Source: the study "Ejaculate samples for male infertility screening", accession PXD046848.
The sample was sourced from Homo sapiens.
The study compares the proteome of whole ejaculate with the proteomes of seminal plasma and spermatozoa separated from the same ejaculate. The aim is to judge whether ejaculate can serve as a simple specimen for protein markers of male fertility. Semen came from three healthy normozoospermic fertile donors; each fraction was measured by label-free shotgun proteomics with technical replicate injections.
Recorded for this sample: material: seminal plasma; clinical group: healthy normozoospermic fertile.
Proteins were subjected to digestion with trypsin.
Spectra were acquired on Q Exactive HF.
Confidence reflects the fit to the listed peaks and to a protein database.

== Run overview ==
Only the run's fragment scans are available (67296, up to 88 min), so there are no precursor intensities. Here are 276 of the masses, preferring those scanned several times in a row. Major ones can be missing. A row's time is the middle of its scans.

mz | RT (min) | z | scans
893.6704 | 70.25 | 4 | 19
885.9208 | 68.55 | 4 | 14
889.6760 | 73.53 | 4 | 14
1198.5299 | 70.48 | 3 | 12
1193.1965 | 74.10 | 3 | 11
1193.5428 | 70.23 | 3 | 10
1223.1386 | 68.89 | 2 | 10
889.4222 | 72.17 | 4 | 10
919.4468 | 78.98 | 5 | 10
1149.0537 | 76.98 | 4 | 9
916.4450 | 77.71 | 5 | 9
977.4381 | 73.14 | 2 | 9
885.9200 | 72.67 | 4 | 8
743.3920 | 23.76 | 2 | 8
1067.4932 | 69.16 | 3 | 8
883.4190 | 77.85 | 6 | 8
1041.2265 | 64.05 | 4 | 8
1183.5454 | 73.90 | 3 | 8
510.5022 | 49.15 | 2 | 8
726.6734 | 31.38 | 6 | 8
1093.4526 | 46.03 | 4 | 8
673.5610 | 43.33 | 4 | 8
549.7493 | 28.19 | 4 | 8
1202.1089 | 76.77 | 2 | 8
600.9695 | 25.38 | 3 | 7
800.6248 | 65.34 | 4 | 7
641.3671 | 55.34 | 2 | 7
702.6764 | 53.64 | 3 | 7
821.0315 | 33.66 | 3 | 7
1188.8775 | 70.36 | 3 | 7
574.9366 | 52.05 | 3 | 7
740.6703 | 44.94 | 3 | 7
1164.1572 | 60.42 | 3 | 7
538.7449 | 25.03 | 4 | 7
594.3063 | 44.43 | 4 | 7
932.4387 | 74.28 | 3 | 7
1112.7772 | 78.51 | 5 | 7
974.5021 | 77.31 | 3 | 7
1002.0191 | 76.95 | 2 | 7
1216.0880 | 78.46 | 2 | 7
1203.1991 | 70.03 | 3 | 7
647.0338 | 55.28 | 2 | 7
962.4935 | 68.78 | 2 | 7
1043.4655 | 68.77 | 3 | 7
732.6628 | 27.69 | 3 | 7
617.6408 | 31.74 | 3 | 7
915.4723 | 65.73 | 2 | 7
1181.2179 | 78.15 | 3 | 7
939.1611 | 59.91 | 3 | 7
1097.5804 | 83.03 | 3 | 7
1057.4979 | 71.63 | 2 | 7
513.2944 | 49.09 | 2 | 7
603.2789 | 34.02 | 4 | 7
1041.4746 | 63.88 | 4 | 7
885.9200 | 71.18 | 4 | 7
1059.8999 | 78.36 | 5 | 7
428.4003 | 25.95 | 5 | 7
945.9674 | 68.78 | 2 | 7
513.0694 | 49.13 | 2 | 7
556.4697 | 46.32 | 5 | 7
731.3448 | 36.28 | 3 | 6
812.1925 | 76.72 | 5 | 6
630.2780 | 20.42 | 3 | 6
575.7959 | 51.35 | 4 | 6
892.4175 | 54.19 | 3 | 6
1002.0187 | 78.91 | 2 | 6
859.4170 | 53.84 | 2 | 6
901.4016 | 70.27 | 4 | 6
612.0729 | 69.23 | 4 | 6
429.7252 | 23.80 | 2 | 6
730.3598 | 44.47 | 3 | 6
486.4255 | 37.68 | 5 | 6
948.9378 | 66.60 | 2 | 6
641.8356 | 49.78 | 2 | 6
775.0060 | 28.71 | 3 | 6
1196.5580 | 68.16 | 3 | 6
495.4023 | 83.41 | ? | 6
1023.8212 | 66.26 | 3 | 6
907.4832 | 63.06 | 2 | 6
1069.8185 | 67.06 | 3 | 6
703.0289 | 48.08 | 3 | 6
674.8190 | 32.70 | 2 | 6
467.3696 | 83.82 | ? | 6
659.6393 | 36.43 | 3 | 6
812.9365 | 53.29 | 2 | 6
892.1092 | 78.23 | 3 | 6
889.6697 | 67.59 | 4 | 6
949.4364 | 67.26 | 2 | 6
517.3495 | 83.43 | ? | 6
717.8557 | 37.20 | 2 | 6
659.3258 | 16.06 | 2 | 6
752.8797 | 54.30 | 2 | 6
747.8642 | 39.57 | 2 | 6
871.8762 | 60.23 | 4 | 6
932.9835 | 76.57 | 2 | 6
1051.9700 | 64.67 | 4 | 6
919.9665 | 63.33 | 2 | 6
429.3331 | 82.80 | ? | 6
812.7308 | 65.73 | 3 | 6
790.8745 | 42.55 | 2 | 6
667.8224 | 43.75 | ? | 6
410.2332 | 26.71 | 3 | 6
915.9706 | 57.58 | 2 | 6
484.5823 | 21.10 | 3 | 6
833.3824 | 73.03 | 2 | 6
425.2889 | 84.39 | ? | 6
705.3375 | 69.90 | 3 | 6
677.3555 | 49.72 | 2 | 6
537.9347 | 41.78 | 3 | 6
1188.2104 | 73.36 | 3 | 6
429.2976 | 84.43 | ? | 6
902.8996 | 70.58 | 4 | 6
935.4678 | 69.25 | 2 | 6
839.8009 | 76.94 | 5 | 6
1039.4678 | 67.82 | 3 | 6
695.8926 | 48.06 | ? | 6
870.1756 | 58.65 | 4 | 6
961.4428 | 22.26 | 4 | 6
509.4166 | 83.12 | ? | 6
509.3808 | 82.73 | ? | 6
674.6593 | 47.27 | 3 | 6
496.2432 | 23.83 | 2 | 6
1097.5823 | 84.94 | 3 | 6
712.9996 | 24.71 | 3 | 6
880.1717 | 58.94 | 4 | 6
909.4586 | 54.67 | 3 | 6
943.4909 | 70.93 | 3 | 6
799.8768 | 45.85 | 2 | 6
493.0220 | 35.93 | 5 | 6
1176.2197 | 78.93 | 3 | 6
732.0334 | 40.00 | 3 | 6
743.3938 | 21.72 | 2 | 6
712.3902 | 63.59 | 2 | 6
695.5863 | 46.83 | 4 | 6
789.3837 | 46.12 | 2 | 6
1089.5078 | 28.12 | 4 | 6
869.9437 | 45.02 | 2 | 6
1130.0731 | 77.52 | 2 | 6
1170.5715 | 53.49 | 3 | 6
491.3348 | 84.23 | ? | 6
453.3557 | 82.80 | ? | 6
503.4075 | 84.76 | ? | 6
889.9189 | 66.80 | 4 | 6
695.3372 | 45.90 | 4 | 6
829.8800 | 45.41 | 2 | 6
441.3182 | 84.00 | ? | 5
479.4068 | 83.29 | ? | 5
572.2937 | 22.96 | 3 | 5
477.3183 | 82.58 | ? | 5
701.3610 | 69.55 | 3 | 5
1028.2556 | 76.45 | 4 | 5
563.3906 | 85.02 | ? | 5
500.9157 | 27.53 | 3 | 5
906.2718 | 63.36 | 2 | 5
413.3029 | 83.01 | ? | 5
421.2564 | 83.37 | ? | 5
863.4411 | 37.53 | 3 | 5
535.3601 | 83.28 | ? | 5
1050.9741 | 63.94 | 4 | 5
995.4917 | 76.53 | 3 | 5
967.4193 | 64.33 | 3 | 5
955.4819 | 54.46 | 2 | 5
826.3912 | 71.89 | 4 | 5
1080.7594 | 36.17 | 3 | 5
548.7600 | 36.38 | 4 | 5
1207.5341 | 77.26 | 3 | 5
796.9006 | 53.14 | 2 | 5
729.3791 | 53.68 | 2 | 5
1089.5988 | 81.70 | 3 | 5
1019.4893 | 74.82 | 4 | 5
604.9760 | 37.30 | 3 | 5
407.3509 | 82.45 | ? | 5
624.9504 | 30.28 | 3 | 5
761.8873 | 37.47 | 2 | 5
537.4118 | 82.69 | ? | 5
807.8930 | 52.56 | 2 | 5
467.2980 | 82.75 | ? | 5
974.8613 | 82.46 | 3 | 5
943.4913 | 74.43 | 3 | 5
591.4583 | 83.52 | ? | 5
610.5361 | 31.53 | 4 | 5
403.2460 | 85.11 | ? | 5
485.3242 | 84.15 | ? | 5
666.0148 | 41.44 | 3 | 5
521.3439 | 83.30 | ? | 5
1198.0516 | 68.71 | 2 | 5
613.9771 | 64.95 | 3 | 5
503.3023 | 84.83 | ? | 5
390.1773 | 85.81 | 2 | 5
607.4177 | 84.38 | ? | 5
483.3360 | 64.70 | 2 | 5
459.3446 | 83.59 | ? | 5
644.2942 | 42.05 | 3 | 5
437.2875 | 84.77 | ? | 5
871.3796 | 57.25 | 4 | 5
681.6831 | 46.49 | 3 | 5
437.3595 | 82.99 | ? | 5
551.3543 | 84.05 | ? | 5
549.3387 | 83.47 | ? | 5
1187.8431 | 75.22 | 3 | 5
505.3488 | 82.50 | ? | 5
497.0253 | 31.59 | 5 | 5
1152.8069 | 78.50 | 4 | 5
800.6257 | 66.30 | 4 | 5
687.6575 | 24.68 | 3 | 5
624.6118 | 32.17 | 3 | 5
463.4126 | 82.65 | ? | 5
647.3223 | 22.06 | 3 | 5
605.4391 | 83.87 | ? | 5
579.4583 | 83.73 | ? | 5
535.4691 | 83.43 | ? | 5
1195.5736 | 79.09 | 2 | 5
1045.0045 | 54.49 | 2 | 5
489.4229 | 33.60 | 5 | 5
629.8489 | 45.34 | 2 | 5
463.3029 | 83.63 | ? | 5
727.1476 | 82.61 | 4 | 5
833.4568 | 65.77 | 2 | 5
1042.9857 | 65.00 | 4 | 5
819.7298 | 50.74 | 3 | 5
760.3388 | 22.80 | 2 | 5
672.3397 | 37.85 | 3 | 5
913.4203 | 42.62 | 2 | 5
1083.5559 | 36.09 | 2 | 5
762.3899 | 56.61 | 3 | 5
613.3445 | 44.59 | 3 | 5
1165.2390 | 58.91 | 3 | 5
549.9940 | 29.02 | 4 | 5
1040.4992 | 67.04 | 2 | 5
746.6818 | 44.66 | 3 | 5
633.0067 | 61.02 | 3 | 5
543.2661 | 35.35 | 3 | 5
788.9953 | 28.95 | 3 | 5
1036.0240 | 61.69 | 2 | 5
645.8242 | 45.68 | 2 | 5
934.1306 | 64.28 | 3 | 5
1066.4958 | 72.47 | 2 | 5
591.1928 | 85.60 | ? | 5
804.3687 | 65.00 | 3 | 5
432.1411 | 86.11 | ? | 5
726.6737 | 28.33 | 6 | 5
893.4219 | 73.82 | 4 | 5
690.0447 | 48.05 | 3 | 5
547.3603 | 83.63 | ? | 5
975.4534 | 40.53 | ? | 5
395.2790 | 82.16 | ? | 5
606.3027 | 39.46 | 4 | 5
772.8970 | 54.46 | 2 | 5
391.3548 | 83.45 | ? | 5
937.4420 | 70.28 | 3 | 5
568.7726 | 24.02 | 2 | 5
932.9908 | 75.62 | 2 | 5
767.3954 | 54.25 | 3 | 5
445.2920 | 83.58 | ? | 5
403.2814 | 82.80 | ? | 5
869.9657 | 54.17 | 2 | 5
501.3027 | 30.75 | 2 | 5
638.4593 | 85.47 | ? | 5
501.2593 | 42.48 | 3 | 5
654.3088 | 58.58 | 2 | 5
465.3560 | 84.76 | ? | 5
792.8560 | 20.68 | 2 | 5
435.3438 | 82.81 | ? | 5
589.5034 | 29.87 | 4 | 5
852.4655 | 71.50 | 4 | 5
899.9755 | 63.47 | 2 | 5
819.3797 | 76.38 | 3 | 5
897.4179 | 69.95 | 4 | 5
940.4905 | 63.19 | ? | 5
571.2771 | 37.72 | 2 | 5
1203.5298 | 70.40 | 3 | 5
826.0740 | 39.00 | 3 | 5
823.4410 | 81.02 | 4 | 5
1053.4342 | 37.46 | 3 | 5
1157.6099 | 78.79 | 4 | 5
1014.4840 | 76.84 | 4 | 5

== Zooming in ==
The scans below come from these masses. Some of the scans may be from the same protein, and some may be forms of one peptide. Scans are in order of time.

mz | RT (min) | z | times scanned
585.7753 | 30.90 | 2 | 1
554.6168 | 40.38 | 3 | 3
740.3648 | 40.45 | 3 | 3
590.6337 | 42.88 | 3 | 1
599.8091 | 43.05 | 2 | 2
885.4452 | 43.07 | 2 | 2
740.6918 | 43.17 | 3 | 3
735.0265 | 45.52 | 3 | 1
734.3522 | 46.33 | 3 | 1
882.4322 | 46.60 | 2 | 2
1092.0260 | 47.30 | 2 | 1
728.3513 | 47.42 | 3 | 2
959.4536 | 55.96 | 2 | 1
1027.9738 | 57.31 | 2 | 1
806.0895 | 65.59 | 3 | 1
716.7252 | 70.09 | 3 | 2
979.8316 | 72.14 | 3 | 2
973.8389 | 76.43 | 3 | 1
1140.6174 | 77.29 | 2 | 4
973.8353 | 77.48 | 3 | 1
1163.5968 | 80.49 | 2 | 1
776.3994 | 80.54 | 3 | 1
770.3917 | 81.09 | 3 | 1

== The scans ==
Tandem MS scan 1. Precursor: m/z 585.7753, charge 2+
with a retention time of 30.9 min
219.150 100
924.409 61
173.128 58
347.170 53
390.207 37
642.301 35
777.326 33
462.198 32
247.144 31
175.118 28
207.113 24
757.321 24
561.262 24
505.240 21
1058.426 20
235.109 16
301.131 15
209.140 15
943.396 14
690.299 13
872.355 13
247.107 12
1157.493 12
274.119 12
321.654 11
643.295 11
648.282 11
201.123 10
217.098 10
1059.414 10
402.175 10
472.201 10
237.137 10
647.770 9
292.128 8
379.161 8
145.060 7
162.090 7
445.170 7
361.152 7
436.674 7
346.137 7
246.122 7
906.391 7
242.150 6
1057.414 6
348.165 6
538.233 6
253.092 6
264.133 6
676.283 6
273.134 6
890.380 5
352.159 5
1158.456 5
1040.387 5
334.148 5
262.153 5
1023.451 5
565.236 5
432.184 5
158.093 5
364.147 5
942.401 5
Fragment assignments: 175.12 = y1 +R | 347.17 = y3 +GD | 462.20 = y4 +N(deam) | 561.26 = y5 +V | 690.30 = y6 +E | 777.33 = y7 +S | 924.41 = y8 +F | 247.14 = b2 +FV | 158.09 = y1-NH3 | 445.17 = y4-NH3 | 906.39 = y8-H2O | 219.15 = a2 | 207.11 = internal-FS-CO | 217.10 = internal-FS-H2O | 235.11 = internal-FS
Best hit: FVFSEVN(deam)GDR (prob. 98%)
Protein: Protein-glutamine gamma-glutamyltransferase 4 (TGM4, P49221)

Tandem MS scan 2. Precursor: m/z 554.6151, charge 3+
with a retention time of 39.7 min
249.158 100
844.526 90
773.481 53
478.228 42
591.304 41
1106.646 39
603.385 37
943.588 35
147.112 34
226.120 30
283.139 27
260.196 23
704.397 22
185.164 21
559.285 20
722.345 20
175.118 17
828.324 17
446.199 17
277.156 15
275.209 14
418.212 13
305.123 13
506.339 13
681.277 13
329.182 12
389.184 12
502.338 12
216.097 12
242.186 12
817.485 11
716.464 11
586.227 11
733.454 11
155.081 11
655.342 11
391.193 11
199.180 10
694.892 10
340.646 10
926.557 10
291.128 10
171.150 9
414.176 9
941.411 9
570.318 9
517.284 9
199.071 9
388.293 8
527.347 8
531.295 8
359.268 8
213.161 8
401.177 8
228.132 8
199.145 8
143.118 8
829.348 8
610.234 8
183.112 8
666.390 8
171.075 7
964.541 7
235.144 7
Fragment assignments: 175.12 = y1 +R | 391.19 = y3 +SE | 478.23 = y4 +S | 591.30 = y5 +L | 704.40 = y6 +L | 817.49 = y7 +L | 964.54 = y8 +F | 228.13 = b2 +QV | 610.23 = b5-NH3 | 305.12 = b5-H2O 2+ | 681.28 = b6-NH3 | 340.65 = b6-H2O 2+ | 828.32 = b7-NH3 | 414.18 = b7-H2O 2+ | 941.41 = b8-NH3
Best hit: QVM(ox)DHAFLLLSSER (prob. 99%)
Protein: Protein-glutamine gamma-glutamyltransferase 4 (TGM4, P49221)

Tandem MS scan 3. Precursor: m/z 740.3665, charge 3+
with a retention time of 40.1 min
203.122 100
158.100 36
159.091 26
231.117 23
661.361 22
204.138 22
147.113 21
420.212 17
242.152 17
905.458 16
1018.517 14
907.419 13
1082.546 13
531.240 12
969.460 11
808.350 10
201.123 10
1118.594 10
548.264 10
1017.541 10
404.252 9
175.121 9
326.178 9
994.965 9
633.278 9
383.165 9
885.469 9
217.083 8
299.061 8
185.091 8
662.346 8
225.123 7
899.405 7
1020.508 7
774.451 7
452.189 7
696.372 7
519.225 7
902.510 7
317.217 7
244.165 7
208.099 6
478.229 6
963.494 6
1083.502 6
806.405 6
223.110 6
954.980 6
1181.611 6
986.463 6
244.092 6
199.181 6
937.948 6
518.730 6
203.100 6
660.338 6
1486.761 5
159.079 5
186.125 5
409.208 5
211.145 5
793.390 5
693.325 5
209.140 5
Fragment assignments: 147.11 = y1 +K | 204.14 = y2 +G | 317.22 = y3 +I | 404.25 = y4 +S | 969.46 = y9 | 1082.55 = y10 +I | 1181.61 = y11 +V | 231.12 = b2 +MV | 186.13 = y2-H2O | 905.46 = y9-CH4SO | 986.46 = y18-NH3 2+ | 899.41 = b16-H2O 2+ | 203.12 = a2
Best hit: MVNGQEELHVISM(ox)ETTSIGK (prob. 90%)
Protein: Protein-glutamine gamma-glutamyltransferase 4 (TGM4, P49221)

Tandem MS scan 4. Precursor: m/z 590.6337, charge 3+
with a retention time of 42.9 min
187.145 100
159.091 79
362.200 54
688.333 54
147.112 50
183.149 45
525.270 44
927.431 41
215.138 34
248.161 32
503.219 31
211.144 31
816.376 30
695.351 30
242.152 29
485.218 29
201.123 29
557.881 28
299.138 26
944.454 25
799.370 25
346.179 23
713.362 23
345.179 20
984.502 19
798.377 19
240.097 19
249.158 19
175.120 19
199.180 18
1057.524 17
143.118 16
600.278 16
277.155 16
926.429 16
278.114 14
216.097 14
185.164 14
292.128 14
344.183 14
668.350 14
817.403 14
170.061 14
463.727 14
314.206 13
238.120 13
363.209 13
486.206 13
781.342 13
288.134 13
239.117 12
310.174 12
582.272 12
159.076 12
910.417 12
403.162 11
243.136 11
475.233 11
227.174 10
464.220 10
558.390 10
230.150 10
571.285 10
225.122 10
Fragment assignments: 147.11 = y1 +K | 248.16 = y2 +T | 362.20 = y3 +N | 525.27 = y4 +Y | 688.33 = y5 +Y | 816.38 = y6 +Q | 944.45 = y7 +Q | 1057.52 = y8 +L | 288.13 = b2 +WT | 503.22 = b5 +GSA | 600.28 = b6 +P | 713.36 = b7 +I | 230.15 = y2-H2O | 345.18 = y3-NH3 | 798.38 = y6-H2O | 799.37 = y6-NH3 | 926.43 = y7-H2O | 927.43 = y7-NH3 | 463.73 = y7-H2O 2+ | 464.22 = y7-NH3 2+ | 485.22 = b5-H2O | 582.27 = b6-H2O | 695.35 = b7-H2O | 159.08 = internal-TG | 183.15 = internal-PI-CO | 199.18 = internal-IL-CO | 211.14 = internal-PI | 216.10 = internal-NT | 227.17 = internal-IL | 242.15 = internal-LQ | 278.11 = internal-YN | 292.13 = internal-QY | 159.09 = immonium W
Best hit: WTGSAPILQQYYNTK (prob. 99%)
Protein: Protein-glutamine gamma-glutamyltransferase 4 (TGM4, P49221)

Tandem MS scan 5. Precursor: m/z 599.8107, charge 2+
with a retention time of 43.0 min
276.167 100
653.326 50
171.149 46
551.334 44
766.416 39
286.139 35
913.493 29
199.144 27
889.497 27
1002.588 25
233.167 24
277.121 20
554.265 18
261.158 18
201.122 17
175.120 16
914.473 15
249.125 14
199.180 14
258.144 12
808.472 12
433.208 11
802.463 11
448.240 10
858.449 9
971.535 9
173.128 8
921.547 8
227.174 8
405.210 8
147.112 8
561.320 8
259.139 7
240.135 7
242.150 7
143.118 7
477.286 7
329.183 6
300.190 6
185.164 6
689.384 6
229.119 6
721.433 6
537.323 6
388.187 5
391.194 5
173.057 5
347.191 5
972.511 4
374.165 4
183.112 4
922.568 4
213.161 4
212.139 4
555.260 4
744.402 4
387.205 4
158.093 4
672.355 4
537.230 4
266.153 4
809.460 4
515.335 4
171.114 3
Fragment assignments: 175.12 = y1 +R | 276.17 = y2 +T | 391.19 = y3 +D | 554.27 = y4 +Y | 653.33 = y5 +V | 766.42 = y6 +I | 913.49 = y7 +F | 173.06 = b2 +GD | 286.14 = b3 +I | 433.21 = b4 +F | 158.09 = y1-NH3 | 259.14 = y2-NH3 | 374.17 = y3-NH3 | 537.23 = y4-NH3 | 448.24 = y7-H2O 2+ | 258.14 = a3 | 185.16 = internal-IV-CO | 201.12 = internal-DI-CO | 213.16 = internal-IV | 229.12 = internal-DI | 233.17 = internal-IF-CO | 261.16 = internal-IF
Best hit: GDIFIVYDTR (prob. 99%)
Protein: Protein-glutamine gamma-glutamyltransferase 4 (TGM4, P49221)

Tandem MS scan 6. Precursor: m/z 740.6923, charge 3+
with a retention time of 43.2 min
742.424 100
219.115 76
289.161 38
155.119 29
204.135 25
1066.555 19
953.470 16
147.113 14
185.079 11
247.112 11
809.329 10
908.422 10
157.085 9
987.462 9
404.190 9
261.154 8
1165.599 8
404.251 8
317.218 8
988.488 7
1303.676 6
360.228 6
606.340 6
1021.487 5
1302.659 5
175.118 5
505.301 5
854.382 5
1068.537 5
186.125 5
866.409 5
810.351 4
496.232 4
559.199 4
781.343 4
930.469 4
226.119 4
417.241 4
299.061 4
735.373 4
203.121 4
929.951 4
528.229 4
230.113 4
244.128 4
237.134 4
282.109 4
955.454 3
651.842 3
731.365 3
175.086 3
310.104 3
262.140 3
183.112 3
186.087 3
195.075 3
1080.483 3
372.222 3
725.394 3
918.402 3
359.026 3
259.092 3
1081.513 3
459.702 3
Relative to scan 3, the neutral mass is about 0.98 Da heavier. Recurring here: that scan's y1, y2, y3 and y4.
Fragment assignments: 147.11 = y1 +K | 204.14 = y2 +G | 317.22 = y3 +I | 404.25 = y4 +S | 505.30 = y5 +T | 606.34 = y6 +T | 953.47 = y9 +SME | 1066.56 = y10 +I | 1165.60 = y11 +V | 1302.66 = y12 +H | 651.84 = y12 2+ | 929.95 = y17 2+ | 987.46 = y18 2+ +N(deam) | 247.11 = b2 +M(ox)V | 918.40 = b8 | 528.23 = b9 2+ +H | 186.13 = y2-H2O | 183.11 = b2-CH4SO | 219.12 = a2
Best hit: M(ox)VN(deam)GQEELHVISMETTSIGK (prob. 65%) or M(ox)VNGQEELHVISMETTSIGK selected as M+1 (prob. 10%) or M(ox)VNGQ(deam)EELHVISMETTSIGK (prob. 10%)
Protein: Protein-glutamine gamma-glutamyltransferase 4 (TGM4, P49221)

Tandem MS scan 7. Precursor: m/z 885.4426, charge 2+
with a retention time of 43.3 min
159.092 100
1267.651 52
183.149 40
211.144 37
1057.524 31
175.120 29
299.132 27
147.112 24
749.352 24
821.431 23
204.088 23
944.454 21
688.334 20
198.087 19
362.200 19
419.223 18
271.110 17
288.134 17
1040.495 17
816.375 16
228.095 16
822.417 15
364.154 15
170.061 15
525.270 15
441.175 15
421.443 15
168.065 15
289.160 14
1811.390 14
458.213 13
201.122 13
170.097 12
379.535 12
Same neutral mass as scan 4, in a different charge state and at about the same time. The peaks in common include that scan's b2, y1, y3, y4, y5, y6, y7 and y8.
Fragment assignments: 147.11 = y1 +K | 362.20 = y3 +NT | 525.27 = y4 +Y | 688.33 = y5 +Y | 816.38 = y6 +Q | 944.45 = y7 +Q | 1057.52 = y8 +L | 1267.65 = y10 +PI | 288.13 = b2 +WT | 1040.50 = y8-NH3 | 183.15 = internal-PI-CO | 211.14 = internal-PI | 441.18 = internal-YYN | 159.09 = immonium W
Best hit: WTGSAPILQQYYNTK (prob. 99%)
Protein: Protein-glutamine gamma-glutamyltransferase 4 (TGM4, P49221)

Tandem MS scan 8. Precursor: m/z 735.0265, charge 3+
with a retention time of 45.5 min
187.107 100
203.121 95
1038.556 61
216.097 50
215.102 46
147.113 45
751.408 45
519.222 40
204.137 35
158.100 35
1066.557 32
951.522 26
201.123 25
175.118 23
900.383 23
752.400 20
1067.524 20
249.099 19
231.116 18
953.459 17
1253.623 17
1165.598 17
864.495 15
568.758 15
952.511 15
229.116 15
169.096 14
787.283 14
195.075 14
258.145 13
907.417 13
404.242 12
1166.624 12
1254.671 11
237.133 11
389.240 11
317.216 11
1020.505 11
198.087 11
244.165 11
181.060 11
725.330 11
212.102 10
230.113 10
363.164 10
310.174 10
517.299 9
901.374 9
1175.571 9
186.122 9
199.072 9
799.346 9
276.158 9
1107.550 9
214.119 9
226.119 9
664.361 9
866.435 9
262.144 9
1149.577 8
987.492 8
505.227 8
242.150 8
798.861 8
Against scan 3, this peptide measures about 16.02 Da lighter. The peaks in common include that scan's b2, y1, y2 and y3. Shifted by that mass: that scan's y9 to 953.46, y11 to 1165.60.
Fragment assignments: 147.11 = y1 +K | 204.14 = y2 +G | 317.22 = y3 +I | 866.44 = y8 | 953.46 = y9 +S | 1066.56 = y10 +I | 1165.60 = y11 +V | 231.12 = b2 +MV | 186.12 = y2-H2O | 187.11 = y2-NH3 | 203.12 = a2 | 258.15 = internal-SIG
Best hit: MVNGQEELHVISMETTSIGK (prob. 90%)
Protein: Protein-glutamine gamma-glutamyltransferase 4 (TGM4, P49221)

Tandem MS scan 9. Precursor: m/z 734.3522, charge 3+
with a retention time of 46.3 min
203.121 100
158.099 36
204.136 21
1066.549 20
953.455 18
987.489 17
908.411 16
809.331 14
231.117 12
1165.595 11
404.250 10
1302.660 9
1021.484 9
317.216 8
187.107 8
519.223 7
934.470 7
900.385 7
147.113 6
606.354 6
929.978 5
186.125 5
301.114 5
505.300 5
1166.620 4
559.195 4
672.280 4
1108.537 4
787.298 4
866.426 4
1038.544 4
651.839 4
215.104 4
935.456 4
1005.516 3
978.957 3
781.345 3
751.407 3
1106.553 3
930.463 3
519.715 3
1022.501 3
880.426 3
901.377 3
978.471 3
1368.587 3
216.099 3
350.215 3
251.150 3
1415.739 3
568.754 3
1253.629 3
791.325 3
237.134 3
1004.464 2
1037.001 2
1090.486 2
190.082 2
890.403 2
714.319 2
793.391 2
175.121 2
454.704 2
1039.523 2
Fragment assignments: 147.11 = y1 +K | 204.14 = y2 +G | 317.22 = y3 +I | 404.25 = y4 +S | 505.30 = y5 +T | 606.35 = y6 +T | 866.43 = y8 +ME | 953.46 = y9 +S | 1066.55 = y10 +I | 1165.60 = y11 +V | 1302.66 = y12 +H | 651.84 = y12 2+ | 1415.74 = y13 +L | 186.13 = y2-H2O | 187.11 = y2-NH3 | 935.46 = y9-H2O | 890.40 = b16-H2O 2+ | 350.22 = internal-LHV
Best hit: M(ox)VNGQE(-h2o)ELHVISMETTSIGK (prob. 40%) or M(ox)VNGQEE(-h2o)LHVISMETTSIGK (prob. 40%)
Protein: Protein-glutamine gamma-glutamyltransferase 4 (TGM4, P49221), if the peptide is right

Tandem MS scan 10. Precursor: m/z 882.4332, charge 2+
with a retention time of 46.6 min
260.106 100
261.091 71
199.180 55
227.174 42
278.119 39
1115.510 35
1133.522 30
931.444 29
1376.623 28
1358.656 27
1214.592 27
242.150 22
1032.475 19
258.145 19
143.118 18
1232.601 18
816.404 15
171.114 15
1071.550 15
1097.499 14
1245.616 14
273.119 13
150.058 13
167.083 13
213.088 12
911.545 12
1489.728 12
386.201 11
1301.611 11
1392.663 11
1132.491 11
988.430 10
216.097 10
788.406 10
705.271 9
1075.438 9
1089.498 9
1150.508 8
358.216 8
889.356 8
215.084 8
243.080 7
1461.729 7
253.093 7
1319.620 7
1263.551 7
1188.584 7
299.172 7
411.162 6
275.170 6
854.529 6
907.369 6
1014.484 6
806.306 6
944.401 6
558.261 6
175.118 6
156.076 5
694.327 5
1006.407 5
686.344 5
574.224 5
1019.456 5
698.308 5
Fragment assignments: 175.12 = y1 +R | 911.55 = y9 | 1071.55 = y10 +C(cam) | 1245.62 = y11 +C(pam) | 1392.66 = y12 +F | 216.10 = b2 +SQ | 273.12 = b3 +G
Best hit: SQGVFC(pam)C(cam)GPSPLTAIR (prob. 40%)
Protein: Protein-glutamine gamma-glutamyltransferase 4 (TGM4, P49221), if the peptide is right

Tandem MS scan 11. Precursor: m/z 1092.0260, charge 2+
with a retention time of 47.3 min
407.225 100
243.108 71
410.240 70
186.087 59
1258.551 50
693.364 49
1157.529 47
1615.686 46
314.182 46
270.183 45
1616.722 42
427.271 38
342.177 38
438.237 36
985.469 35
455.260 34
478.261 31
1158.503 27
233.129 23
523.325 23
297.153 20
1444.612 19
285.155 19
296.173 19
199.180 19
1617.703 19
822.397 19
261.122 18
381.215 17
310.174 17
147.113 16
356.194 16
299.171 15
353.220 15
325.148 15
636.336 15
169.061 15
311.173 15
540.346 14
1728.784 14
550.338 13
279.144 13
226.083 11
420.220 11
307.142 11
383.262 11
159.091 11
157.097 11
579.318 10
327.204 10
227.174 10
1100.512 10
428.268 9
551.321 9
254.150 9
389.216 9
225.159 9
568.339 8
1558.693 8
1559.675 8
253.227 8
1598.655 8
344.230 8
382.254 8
Fragment assignments: 147.11 = y1 +K | 310.17 = y2 +Y | 407.23 = y3 +P | 478.26 = y4 +A | 579.32 = y5 +T | 636.34 = y6 +G | 693.36 = y7 +G | 822.40 = y8 +E | 985.47 = y9 +Y | 1157.53 = y11 +GD | 1258.55 = y12 +T | 1444.61 = y13 +W | 1558.69 = y14 +N | 1615.69 = y15 +G | 1728.78 = y16 +I | 186.09 = b2 +GQ | 243.11 = b3 +G | 342.18 = b4 +V | 455.26 = b5 +L | 568.34 = b6 +I | 389.22 = y3-H2O | 1598.66 = y15-NH3 | 169.06 = b2-NH3 | 226.08 = b3-NH3 | 325.15 = b4-NH3 | 438.24 = b5-NH3 | 550.34 = b6-H2O | 551.32 = b6-NH3 | 314.18 = a4 | 540.35 = a6 | 157.10 = internal-GV | 199.18 = internal-LI-CO | 227.17 = internal-LI | 233.13 = internal-PY-CO | 261.12 = internal-PY | 285.16 = internal-QGV | 383.26 = internal-GVLI | 159.09 = immonium W
Best hit: GQGVLIGNWTGDYEGGTAPYK (prob. 99%)
Protein: Protein-glutamine gamma-glutamyltransferase 4 (TGM4, P49221)

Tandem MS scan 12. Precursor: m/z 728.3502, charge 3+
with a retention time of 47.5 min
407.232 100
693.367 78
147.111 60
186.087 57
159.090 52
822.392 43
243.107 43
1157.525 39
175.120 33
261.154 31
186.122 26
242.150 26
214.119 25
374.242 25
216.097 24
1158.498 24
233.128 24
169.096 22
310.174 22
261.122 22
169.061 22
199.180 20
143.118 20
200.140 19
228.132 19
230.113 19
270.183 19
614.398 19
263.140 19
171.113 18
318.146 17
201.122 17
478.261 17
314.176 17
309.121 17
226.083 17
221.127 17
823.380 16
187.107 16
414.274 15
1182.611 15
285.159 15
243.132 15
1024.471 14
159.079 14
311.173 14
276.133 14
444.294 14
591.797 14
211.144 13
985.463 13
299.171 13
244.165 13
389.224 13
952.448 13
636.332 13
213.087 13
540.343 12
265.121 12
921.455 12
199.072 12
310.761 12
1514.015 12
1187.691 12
The same neutral mass as scan 11, at another charge and at about the same time. Recurring here: that scan's y2, y3, y4, y6, y7, y8, y9 and y11.
Fragment assignments: 147.11 = y1 +K | 310.17 = y2 +Y | 407.23 = y3 +P | 478.26 = y4 +A | 636.33 = y6 +GT | 693.37 = y7 +G | 822.39 = y8 +E | 985.46 = y9 +Y | 1157.53 = y11 +GD | 921.46 = y17 2+ | 186.09 = b2 +GQ | 243.11 = b3 +G | 169.06 = b2-NH3 | 226.08 = b3-NH3 | 143.12 = internal-IG-CO | 169.10 = internal-AP | 171.11 = internal-IG | 216.10 = internal-GGT | 230.11 = internal-GTA | 233.13 = internal-PY-CO | 261.12 = internal-PY | 270.18 = internal-GVL | 159.09 = immonium W
Best hit: GQGVLIGNWTGDYEGGTAPYK (prob. 99%)
Protein: Protein-glutamine gamma-glutamyltransferase 4 (TGM4, P49221)

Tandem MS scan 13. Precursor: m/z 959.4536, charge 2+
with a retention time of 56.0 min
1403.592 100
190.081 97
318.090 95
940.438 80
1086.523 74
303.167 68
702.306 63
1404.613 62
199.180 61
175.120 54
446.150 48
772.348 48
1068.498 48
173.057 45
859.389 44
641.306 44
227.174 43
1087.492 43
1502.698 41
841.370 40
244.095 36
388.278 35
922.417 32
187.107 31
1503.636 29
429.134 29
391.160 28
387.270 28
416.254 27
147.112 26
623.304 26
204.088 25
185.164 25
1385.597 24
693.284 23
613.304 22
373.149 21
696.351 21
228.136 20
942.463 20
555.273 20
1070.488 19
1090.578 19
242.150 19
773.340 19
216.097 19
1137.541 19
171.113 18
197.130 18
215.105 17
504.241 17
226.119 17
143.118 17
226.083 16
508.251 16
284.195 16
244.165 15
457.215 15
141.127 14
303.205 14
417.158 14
Fragment assignments: 190.08 = y2 +GN | 303.17 = y3 +L | 416.25 = y4 +L | 244.10 = b2 +EN | 391.16 = b3 +F | 504.24 = b4 +L | 641.31 = b5 +H | 772.35 = b6 +M | 859.39 = b7 +S | 1086.52 = b9 +VQ | 1403.59 = b12 +SDD | 702.31 = b12 2+ | 173.06 = y2-NH3 | 942.46 = y9-H2O | 226.08 = b2-H2O | 373.15 = b3-H2O | 623.30 = b5-H2O | 841.37 = b7-H2O | 940.44 = b8-H2O | 1068.50 = b9-H2O | 1385.60 = b12-H2O | 693.28 = b12-H2O 2+ | 216.10 = a2 | 143.12 = internal-LG-CO | 171.11 = internal-LG | 187.11 = internal-SV | 215.11 = internal-DV | 228.14 = internal-VQ | 284.20 = internal-LLG
Best hit: ENFLHMSVQSDDVLLGN (prob. 99%)
Protein: Protein-glutamine gamma-glutamyltransferase 4 (TGM4, P49221)

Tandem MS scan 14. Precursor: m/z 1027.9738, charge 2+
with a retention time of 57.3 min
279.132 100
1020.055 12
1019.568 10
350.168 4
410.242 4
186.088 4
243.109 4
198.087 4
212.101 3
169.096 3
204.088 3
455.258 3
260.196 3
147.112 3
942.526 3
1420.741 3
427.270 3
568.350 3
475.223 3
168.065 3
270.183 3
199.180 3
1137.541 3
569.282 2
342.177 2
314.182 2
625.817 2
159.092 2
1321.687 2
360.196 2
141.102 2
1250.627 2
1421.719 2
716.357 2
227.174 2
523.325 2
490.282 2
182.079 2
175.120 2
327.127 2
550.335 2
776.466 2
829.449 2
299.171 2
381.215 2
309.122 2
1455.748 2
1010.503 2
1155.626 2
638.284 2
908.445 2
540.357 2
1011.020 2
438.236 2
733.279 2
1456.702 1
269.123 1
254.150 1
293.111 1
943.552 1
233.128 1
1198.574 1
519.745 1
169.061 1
Compared with scan 12, the neutral mass is about 128.10 Da lighter. The peaks in common include scan 12's b2 and b3. Shifted by that mass: that scan's y2 to 182.08 (y1 here), y3 to 279.13 (y2 here), y4 to 350.17 (y3 here).
Fragment assignments: 182.08 = y1 +Y | 279.13 = y2 +P | 350.17 = y3 +A | 186.09 = b2 +GQ | 243.11 = b3 +G | 342.18 = b4 +V | 455.26 = b5 +L | 568.35 = b6 +I | 1198.57 = b12 | 169.06 = b2-NH3 | 438.24 = b5-NH3 | 550.34 = b6-H2O | 908.45 = b9-NH3 | 314.18 = a4 | 141.10 = internal-AP-CO | 169.10 = internal-AP | 199.18 = internal-LI-CO | 227.17 = internal-LI | 293.11 = internal-YE | 159.09 = immonium W
Best hit: GQGVLIGNWTGDYEGGTAPY (prob. 90%)
Protein: Protein-glutamine gamma-glutamyltransferase 4 (TGM4, P49221)

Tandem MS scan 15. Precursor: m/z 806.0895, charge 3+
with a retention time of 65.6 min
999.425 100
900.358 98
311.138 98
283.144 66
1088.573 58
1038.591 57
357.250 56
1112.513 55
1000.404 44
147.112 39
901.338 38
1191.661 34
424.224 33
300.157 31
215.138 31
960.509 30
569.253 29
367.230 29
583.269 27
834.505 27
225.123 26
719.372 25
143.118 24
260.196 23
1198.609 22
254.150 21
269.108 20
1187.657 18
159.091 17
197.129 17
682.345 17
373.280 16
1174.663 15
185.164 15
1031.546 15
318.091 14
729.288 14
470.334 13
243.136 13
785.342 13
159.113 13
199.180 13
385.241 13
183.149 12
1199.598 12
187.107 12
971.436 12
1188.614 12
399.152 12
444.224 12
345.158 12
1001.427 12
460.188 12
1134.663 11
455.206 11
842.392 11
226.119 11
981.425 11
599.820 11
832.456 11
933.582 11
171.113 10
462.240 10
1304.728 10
Fragment assignments: 147.11 = y1 +K | 260.20 = y2 +L | 373.28 = y3 +I | 834.51 = y7 | 933.58 = y8 +V | 1134.66 = y10 +NS | 1191.66 = y11 +G | 269.11 = b2 +HM | 455.21 = b4 +SV | 583.27 = b5 +Q | 900.36 = b8 +SDD | 999.43 = b9 +V | 1112.51 = b10 +L | 1174.66 = y11-NH3 | 981.43 = b9-H2O | 318.09 = internal-SDD | 462.24 = internal-VNFT
Best hit: HMSVQSDDVLLGNSVNFTVILK (prob. 99%)
Protein: Protein-glutamine gamma-glutamyltransferase 4 (TGM4, P49221)

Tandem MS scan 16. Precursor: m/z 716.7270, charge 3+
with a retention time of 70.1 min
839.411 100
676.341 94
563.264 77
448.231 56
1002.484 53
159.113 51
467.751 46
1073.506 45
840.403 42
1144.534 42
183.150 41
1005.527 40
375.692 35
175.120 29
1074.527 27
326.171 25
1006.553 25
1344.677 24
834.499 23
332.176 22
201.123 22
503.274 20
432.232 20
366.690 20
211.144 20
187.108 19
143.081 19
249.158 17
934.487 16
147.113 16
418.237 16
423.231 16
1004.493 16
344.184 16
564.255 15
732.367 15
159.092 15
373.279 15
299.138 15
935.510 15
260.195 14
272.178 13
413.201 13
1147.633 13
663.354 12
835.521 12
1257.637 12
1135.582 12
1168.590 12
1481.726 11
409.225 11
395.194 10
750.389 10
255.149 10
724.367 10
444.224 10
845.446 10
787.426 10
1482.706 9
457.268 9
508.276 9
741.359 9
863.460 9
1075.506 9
Fragment assignments: 147.11 = y1 +K | 260.20 = y2 +L | 373.28 = y3 +I | 834.50 = y7 | 187.11 = b2 +SV | 159.11 = a2
Best hit: SVQSDDVLLGNSVNFTVILK (prob. 45%)
Protein: Protein-glutamine gamma-glutamyltransferase 4 (TGM4, P49221), if the peptide is right

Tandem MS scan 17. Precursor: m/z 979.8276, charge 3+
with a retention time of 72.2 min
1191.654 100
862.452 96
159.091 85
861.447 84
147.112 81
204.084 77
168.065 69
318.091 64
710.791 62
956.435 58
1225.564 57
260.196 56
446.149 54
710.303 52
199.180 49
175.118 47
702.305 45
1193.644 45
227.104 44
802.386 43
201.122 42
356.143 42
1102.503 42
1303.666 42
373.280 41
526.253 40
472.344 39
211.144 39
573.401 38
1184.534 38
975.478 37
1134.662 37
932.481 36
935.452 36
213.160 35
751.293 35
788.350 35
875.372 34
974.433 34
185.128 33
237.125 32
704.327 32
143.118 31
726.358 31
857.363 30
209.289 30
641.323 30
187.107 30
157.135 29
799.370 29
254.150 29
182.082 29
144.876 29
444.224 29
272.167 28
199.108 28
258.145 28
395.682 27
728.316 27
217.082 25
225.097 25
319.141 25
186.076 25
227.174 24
Fragment assignments: 147.11 = y1 +K | 260.20 = y2 +L | 373.28 = y3 +I | 472.34 = y4 +V | 573.40 = y5 +T | 1134.66 = y10 | 1191.65 = y11 +G | 788.35 = b6 | 875.37 = b7 +S | 974.43 = b8 +V | 1102.50 = b9 +Q | 710.30 = b12 2+ +SDD | 857.36 = b7-H2O | 956.44 = b8-H2O | 318.09 = internal-SDD | 446.15 = internal-QSDD
Best hit: ENFLHM(ox)SVQSDDVLLGNSVNFTVILK selected as M+2 (prob. 65%) or ENFLHM(ox)SVQ(deam)SDDVLLGNSVNFTVILK selected as M+1 (prob. 15%)
Protein: Protein-glutamine gamma-glutamyltransferase 4 (TGM4, P49221)

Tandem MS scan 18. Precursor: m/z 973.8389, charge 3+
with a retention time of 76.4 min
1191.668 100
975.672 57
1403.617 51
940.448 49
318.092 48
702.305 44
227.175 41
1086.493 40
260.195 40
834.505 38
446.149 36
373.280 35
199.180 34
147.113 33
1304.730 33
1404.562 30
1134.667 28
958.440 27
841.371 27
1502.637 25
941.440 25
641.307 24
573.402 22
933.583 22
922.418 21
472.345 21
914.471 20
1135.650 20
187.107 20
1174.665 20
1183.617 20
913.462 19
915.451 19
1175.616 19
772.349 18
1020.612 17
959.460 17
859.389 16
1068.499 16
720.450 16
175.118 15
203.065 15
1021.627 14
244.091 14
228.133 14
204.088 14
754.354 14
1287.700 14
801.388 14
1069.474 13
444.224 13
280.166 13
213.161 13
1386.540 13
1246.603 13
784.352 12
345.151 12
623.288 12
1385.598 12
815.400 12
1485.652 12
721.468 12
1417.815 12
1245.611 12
Compared with scan 15, the neutral mass is about 503.25 Da heavier. The peaks in common include scan 15's y1, y2, y3, y7, y8, y10 and y11. Shifted by that mass: scan 15's b2 to 772.35 (b6 here), b4 to 958.44 (b8 here), b5 to 1086.49 (b9 here), b8 to 1403.62 (b12 here).
Fragment assignments: 147.11 = y1 +K | 260.20 = y2 +L | 373.28 = y3 +I | 472.35 = y4 +V | 573.40 = y5 +T | 834.51 = y7 +NF | 933.58 = y8 +V | 1020.61 = y9 +S | 1134.67 = y10 +N | 1191.67 = y11 +G | 1417.82 = y13 +LL | 244.09 = b2 +EN | 641.31 = b5 +FLH | 772.35 = b6 +M | 859.39 = b7 +S | 958.44 = b8 +V | 1086.49 = b9 +Q | 1403.62 = b12 +SDD | 702.31 = b12 2+ | 1502.64 = b13 +V | 1174.67 = y11-NH3 | 623.29 = b5-H2O | 841.37 = b7-H2O | 940.45 = b8-H2O | 1068.50 = b9-H2O | 1069.47 = b9-NH3 | 1385.60 = b12-H2O | 1386.54 = b12-NH3 | 1485.65 = b13-NH3 | 941.44 = b17-H2O 2+ | 187.11 = internal-SV | 199.18 = internal-LL-CO | 203.07 = internal-SD | 213.16 = internal-VL | 227.18 = internal-LL | 228.13 = internal-VQ | 318.09 = internal-SDD | 446.15 = internal-QSDD
Best hit: ENFLHMSVQSDDVLLGNSVNFTVILK (prob. 99%)
Protein: Protein-glutamine gamma-glutamyltransferase 4 (TGM4, P49221)

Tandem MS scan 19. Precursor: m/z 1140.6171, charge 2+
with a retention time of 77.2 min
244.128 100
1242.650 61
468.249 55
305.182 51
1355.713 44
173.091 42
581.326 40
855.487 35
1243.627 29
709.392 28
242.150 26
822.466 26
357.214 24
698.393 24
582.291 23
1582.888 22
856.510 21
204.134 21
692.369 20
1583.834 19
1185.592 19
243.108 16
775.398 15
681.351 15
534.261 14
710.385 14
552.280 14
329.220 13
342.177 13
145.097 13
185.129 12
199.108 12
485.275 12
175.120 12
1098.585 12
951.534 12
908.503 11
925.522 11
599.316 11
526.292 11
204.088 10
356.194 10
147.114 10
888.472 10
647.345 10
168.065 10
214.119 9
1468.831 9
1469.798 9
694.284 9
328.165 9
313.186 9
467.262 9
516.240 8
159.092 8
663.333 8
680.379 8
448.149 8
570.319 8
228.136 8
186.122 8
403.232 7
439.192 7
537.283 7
Fragment assignments: 147.11 = y1 +K | 204.13 = y2 +G | 305.18 = y3 +T | 468.25 = y4 +Y | 581.33 = y5 +L | 709.39 = y6 +Q | 822.47 = y7 +L | 1098.59 = y9 +FE | 1185.59 = y10 +S | 1242.65 = y11 +G | 1355.71 = y12 +L | 1468.83 = y13 +I | 173.09 = b2 +TA | 244.13 = b3 +A | 357.21 = b4 +L | 485.28 = b5 +Q | 599.32 = b6 +N | 698.39 = b7 +V | 925.52 = b9 +NI | 186.12 = y2-H2O | 692.37 = y6-NH3 | 467.26 = b5-H2O | 582.29 = b6-NH3 | 680.38 = b7-H2O | 681.35 = b7-NH3 | 145.10 = a2 | 329.22 = a4 | 185.13 = internal-AL | 214.12 = internal-NV | 228.14 = internal-NI | 242.15 = internal-LQ | 243.11 = internal-QN | 313.19 = internal-ALQ | 328.17 = internal-NVN | 342.18 = internal-QNV | 356.19 = internal-LQN
Best hit: TAALQNVNILGSFELQLYTGK (prob. 99%)
Protein: Protein-glutamine gamma-glutamyltransferase 4 (TGM4, P49221)

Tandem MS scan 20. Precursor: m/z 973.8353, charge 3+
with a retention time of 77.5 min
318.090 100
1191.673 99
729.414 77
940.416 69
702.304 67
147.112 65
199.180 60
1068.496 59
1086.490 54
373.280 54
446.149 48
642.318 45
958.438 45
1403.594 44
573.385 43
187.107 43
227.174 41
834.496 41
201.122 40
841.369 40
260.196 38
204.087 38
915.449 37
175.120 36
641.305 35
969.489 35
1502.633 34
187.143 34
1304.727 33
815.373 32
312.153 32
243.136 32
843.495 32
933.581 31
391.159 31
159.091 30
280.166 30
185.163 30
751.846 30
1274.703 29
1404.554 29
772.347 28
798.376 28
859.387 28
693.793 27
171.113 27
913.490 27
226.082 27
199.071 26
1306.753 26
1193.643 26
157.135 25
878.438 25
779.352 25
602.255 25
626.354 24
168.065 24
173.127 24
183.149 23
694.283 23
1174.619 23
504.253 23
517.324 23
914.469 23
The same precursor as scan 18. Shared peaks include scan 18's b12 2+, b13, y1, y2, y3, y7, y8 and y11.
Fragment assignments: 147.11 = y1 +K | 260.20 = y2 +L | 373.28 = y3 +I | 187.14 = y3 2+ | 834.50 = y7 | 933.58 = y8 +V | 1191.67 = y11 +GNS | 391.16 = b3 +ENF | 504.25 = b4 +L | 641.31 = b5 +H | 772.35 = b6 +M | 859.39 = b7 +S | 958.44 = b8 +V | 1086.49 = b9 +Q | 1403.59 = b12 +SDD | 702.30 = b12 2+ | 1502.63 = b13 +V | 751.85 = b13 2+ | 226.08 = b2-H2O | 312.15 = b5-H2O 2+ | 841.37 = b7-H2O | 1068.50 = b9-H2O | 693.79 = b12-NH3 2+ | 171.11 = internal-LG | 173.13 = internal-TV-CO | 187.11 = internal-SV | 199.18 = internal-LL-CO | 201.12 = internal-TV | 227.17 = internal-LL | 318.09 = internal-SDD | 446.15 = internal-QSDD
Best hit: ENFLHMSVQSDDVLLGNSVNFTVILK (prob. 99%)
Protein: Protein-glutamine gamma-glutamyltransferase 4 (TGM4, P49221)

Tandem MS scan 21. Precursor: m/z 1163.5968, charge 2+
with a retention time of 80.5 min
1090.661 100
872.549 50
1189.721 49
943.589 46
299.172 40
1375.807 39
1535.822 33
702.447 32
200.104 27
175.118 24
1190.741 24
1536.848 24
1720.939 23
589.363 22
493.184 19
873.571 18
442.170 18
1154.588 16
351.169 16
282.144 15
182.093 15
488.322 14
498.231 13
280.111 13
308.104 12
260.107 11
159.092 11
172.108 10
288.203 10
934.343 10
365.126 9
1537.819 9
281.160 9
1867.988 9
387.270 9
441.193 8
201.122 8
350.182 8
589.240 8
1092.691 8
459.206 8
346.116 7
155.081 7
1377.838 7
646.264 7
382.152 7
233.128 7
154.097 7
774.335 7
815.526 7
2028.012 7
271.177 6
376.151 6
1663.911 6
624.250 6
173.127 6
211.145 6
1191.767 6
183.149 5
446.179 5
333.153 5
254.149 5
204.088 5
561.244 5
Fragment assignments: 175.12 = y1 +R | 288.20 = y2 +L | 387.27 = y3 +V | 488.32 = y4 +T | 589.36 = y5 +T | 702.45 = y6 +L | 815.53 = y7 +I | 872.55 = y8 +G | 943.59 = y9 +A | 1090.66 = y10 +F | 1189.72 = y11 +V | 1375.81 = y12 +W | 1535.82 = y13 +C(cam) | 1663.91 = y14 +Q | 1720.94 = y15 +G | 1867.99 = y16 +F | 2028.01 = y17 +C(cam) | 200.10 = b2 +QA | 299.17 = b3 +V | 459.21 = b4 +C(cam) | 182.09 = b2-H2O | 281.16 = b3-H2O | 282.14 = b3-NH3 | 441.19 = b4-H2O | 442.17 = b4-NH3 | 589.24 = b5-NH3 | 646.26 = b6-NH3 | 774.34 = b7-NH3 | 934.34 = b8-NH3 | 172.11 = a2 | 271.18 = a3 | 1154.59 = precursor-H2O 2+ | 173.13 = internal-TV-CO | 201.12 = internal-TV | 260.11 = internal-VC(cam) | 280.11 = internal-C(cam)F-CO | 308.10 = internal-C(cam)F | 333.15 = internal-FGQ | 346.12 = internal-GQC(cam) | 365.13 = internal-C(cam)FG | 493.18 = internal-C(cam)FGQ | 159.09 = immonium W
Best hit: QAVC(cam)FGQC(cam)WVFAGILTTVLR (prob. 99%)
Protein: Protein-glutamine gamma-glutamyltransferase 4 (TGM4, P49221)

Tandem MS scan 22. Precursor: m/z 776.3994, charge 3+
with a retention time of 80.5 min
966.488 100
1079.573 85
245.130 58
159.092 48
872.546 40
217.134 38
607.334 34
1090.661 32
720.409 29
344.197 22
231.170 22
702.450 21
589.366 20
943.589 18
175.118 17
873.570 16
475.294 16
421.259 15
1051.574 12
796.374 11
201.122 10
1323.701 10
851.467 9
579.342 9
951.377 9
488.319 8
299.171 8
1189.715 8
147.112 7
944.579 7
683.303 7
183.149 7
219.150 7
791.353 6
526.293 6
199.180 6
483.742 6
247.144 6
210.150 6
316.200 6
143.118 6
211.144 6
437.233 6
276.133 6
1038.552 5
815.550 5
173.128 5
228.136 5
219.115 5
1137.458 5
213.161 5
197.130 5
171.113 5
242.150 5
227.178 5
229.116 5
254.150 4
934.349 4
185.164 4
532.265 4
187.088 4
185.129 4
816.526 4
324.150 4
Fragment assignments: 175.12 = y1 +R | 488.32 = y4 +TVL | 589.37 = y5 +T | 702.45 = y6 +L | 872.55 = y8 +GI | 943.59 = y9 +A | 1090.66 = y10 +F | 1189.72 = y11 +V | 299.17 = b3 +QAV | 791.35 = b7 | 951.38 = b8 +C(cam) | 1137.46 = b9 +W | 934.35 = b8-NH3 | 242.15 = internal-AGI | 276.13 = internal-FAG | 159.09 = immonium W
Best hit: QAVC(cam)FGQC(cam)WVFAGILTTVLR selected as M+1 (prob. 99%)
Protein: Protein-glutamine gamma-glutamyltransferase 4 (TGM4, P49221)

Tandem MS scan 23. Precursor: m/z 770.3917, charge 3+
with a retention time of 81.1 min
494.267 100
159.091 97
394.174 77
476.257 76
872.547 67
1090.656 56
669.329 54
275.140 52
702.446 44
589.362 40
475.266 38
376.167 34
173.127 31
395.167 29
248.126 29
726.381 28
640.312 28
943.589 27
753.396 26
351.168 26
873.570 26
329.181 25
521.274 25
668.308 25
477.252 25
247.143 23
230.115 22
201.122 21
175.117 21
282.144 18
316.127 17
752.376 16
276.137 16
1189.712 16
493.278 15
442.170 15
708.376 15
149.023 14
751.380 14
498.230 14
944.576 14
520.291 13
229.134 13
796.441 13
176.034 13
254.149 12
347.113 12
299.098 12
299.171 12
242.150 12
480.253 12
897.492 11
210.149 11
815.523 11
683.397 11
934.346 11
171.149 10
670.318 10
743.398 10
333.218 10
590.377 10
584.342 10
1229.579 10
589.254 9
Against scan 21, the neutral mass is about 17.03 Da lighter. The peaks in common include scan 21's y1, y5, y6, y7, y8, y9, y10 and y11. Shifted by that mass: that scan's b3 to 282.14, b4 to 442.17.
Fragment assignments: 175.12 = y1 +R | 589.36 = y5 | 702.45 = y6 +L | 815.52 = y7 +I | 872.55 = y8 +G | 943.59 = y9 +A | 1090.66 = y10 +F | 1189.71 = y11 +V | 282.14 = b3 +(pyro)-QAV | 442.17 = b4 +C(cam) | 934.35 = b8 | 254.15 = a3 | 242.15 = internal-AGI | 159.09 = immonium W
Best hit: (pyro)-QAVC(cam)FGQC(cam)WVFAGILTTVLR (prob. 99%)
Protein: Protein-glutamine gamma-glutamyltransferase 4 (TGM4, P49221)

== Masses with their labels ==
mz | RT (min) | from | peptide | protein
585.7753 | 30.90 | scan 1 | FVFSEVN(deam)GDR | TGM4
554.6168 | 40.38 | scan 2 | QVM(ox)DHAFLLLSSER | TGM4
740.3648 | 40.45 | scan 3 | MVNGQEELHVISM(ox)ETTSIGK | TGM4
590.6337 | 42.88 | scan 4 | WTGSAPILQQYYNTK | TGM4
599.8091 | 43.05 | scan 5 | GDIFIVYDTR | TGM4
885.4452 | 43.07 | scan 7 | WTGSAPILQQYYNTK | TGM4
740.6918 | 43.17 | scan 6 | M(ox)VN(deam)GQEELHVISMETTSIGK (modification uncertain) | TGM4
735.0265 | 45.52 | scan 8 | MVNGQEELHVISMETTSIGK | TGM4
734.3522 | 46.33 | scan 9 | M(ox)VNGQE(-h2o)ELHVISMETTSIGK (only a guess) | TGM4, if the peptide is right
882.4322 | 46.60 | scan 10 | SQGVFC(pam)C(cam)GPSPLTAIR (only a guess) | TGM4, if the peptide is right
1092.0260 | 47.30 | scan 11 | GQGVLIGNWTGDYEGGTAPYK | TGM4
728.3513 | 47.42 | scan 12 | GQGVLIGNWTGDYEGGTAPYK | TGM4
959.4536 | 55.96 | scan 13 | ENFLHMSVQSDDVLLGN | TGM4
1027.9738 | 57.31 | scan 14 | GQGVLIGNWTGDYEGGTAPY | TGM4
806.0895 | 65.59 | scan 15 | HMSVQSDDVLLGNSVNFTVILK | TGM4
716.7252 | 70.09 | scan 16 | SVQSDDVLLGNSVNFTVILK (only a guess) | TGM4, if the peptide is right
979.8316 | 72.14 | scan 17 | ENFLHM(ox)SVQSDDVLLGNSVNFTVILK selected as M+2 (uncertain) | TGM4
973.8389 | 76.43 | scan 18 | ENFLHMSVQSDDVLLGNSVNFTVILK | TGM4
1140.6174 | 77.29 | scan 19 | TAALQNVNILGSFELQLYTGK | TGM4
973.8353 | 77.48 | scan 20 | ENFLHMSVQSDDVLLGNSVNFTVILK | TGM4
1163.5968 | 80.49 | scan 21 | QAVC(cam)FGQC(cam)WVFAGILTTVLR | TGM4
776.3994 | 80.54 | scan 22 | QAVC(cam)FGQC(cam)WVFAGILTTVLR selected as M+1 | TGM4
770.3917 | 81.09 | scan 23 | (pyro)-QAVC(cam)FGQC(cam)WVFAGILTTVLR | TGM4

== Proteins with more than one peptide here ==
- Scans 1, 2, 3, 4, 5, 6, 7, 8, 11, 12, 13, 14, 15, 17, 18, 19, 20, 21, 22 and 23: 12 peptides of Protein-glutamine gamma-glutamyltransferase 4 (TGM4, P49221). These scans cover residues 225-280, 374-393, 400-419, 449-462, 470-495 and 498-518 of its 684 residues. Scans 9, 10 and 16 may belong here too.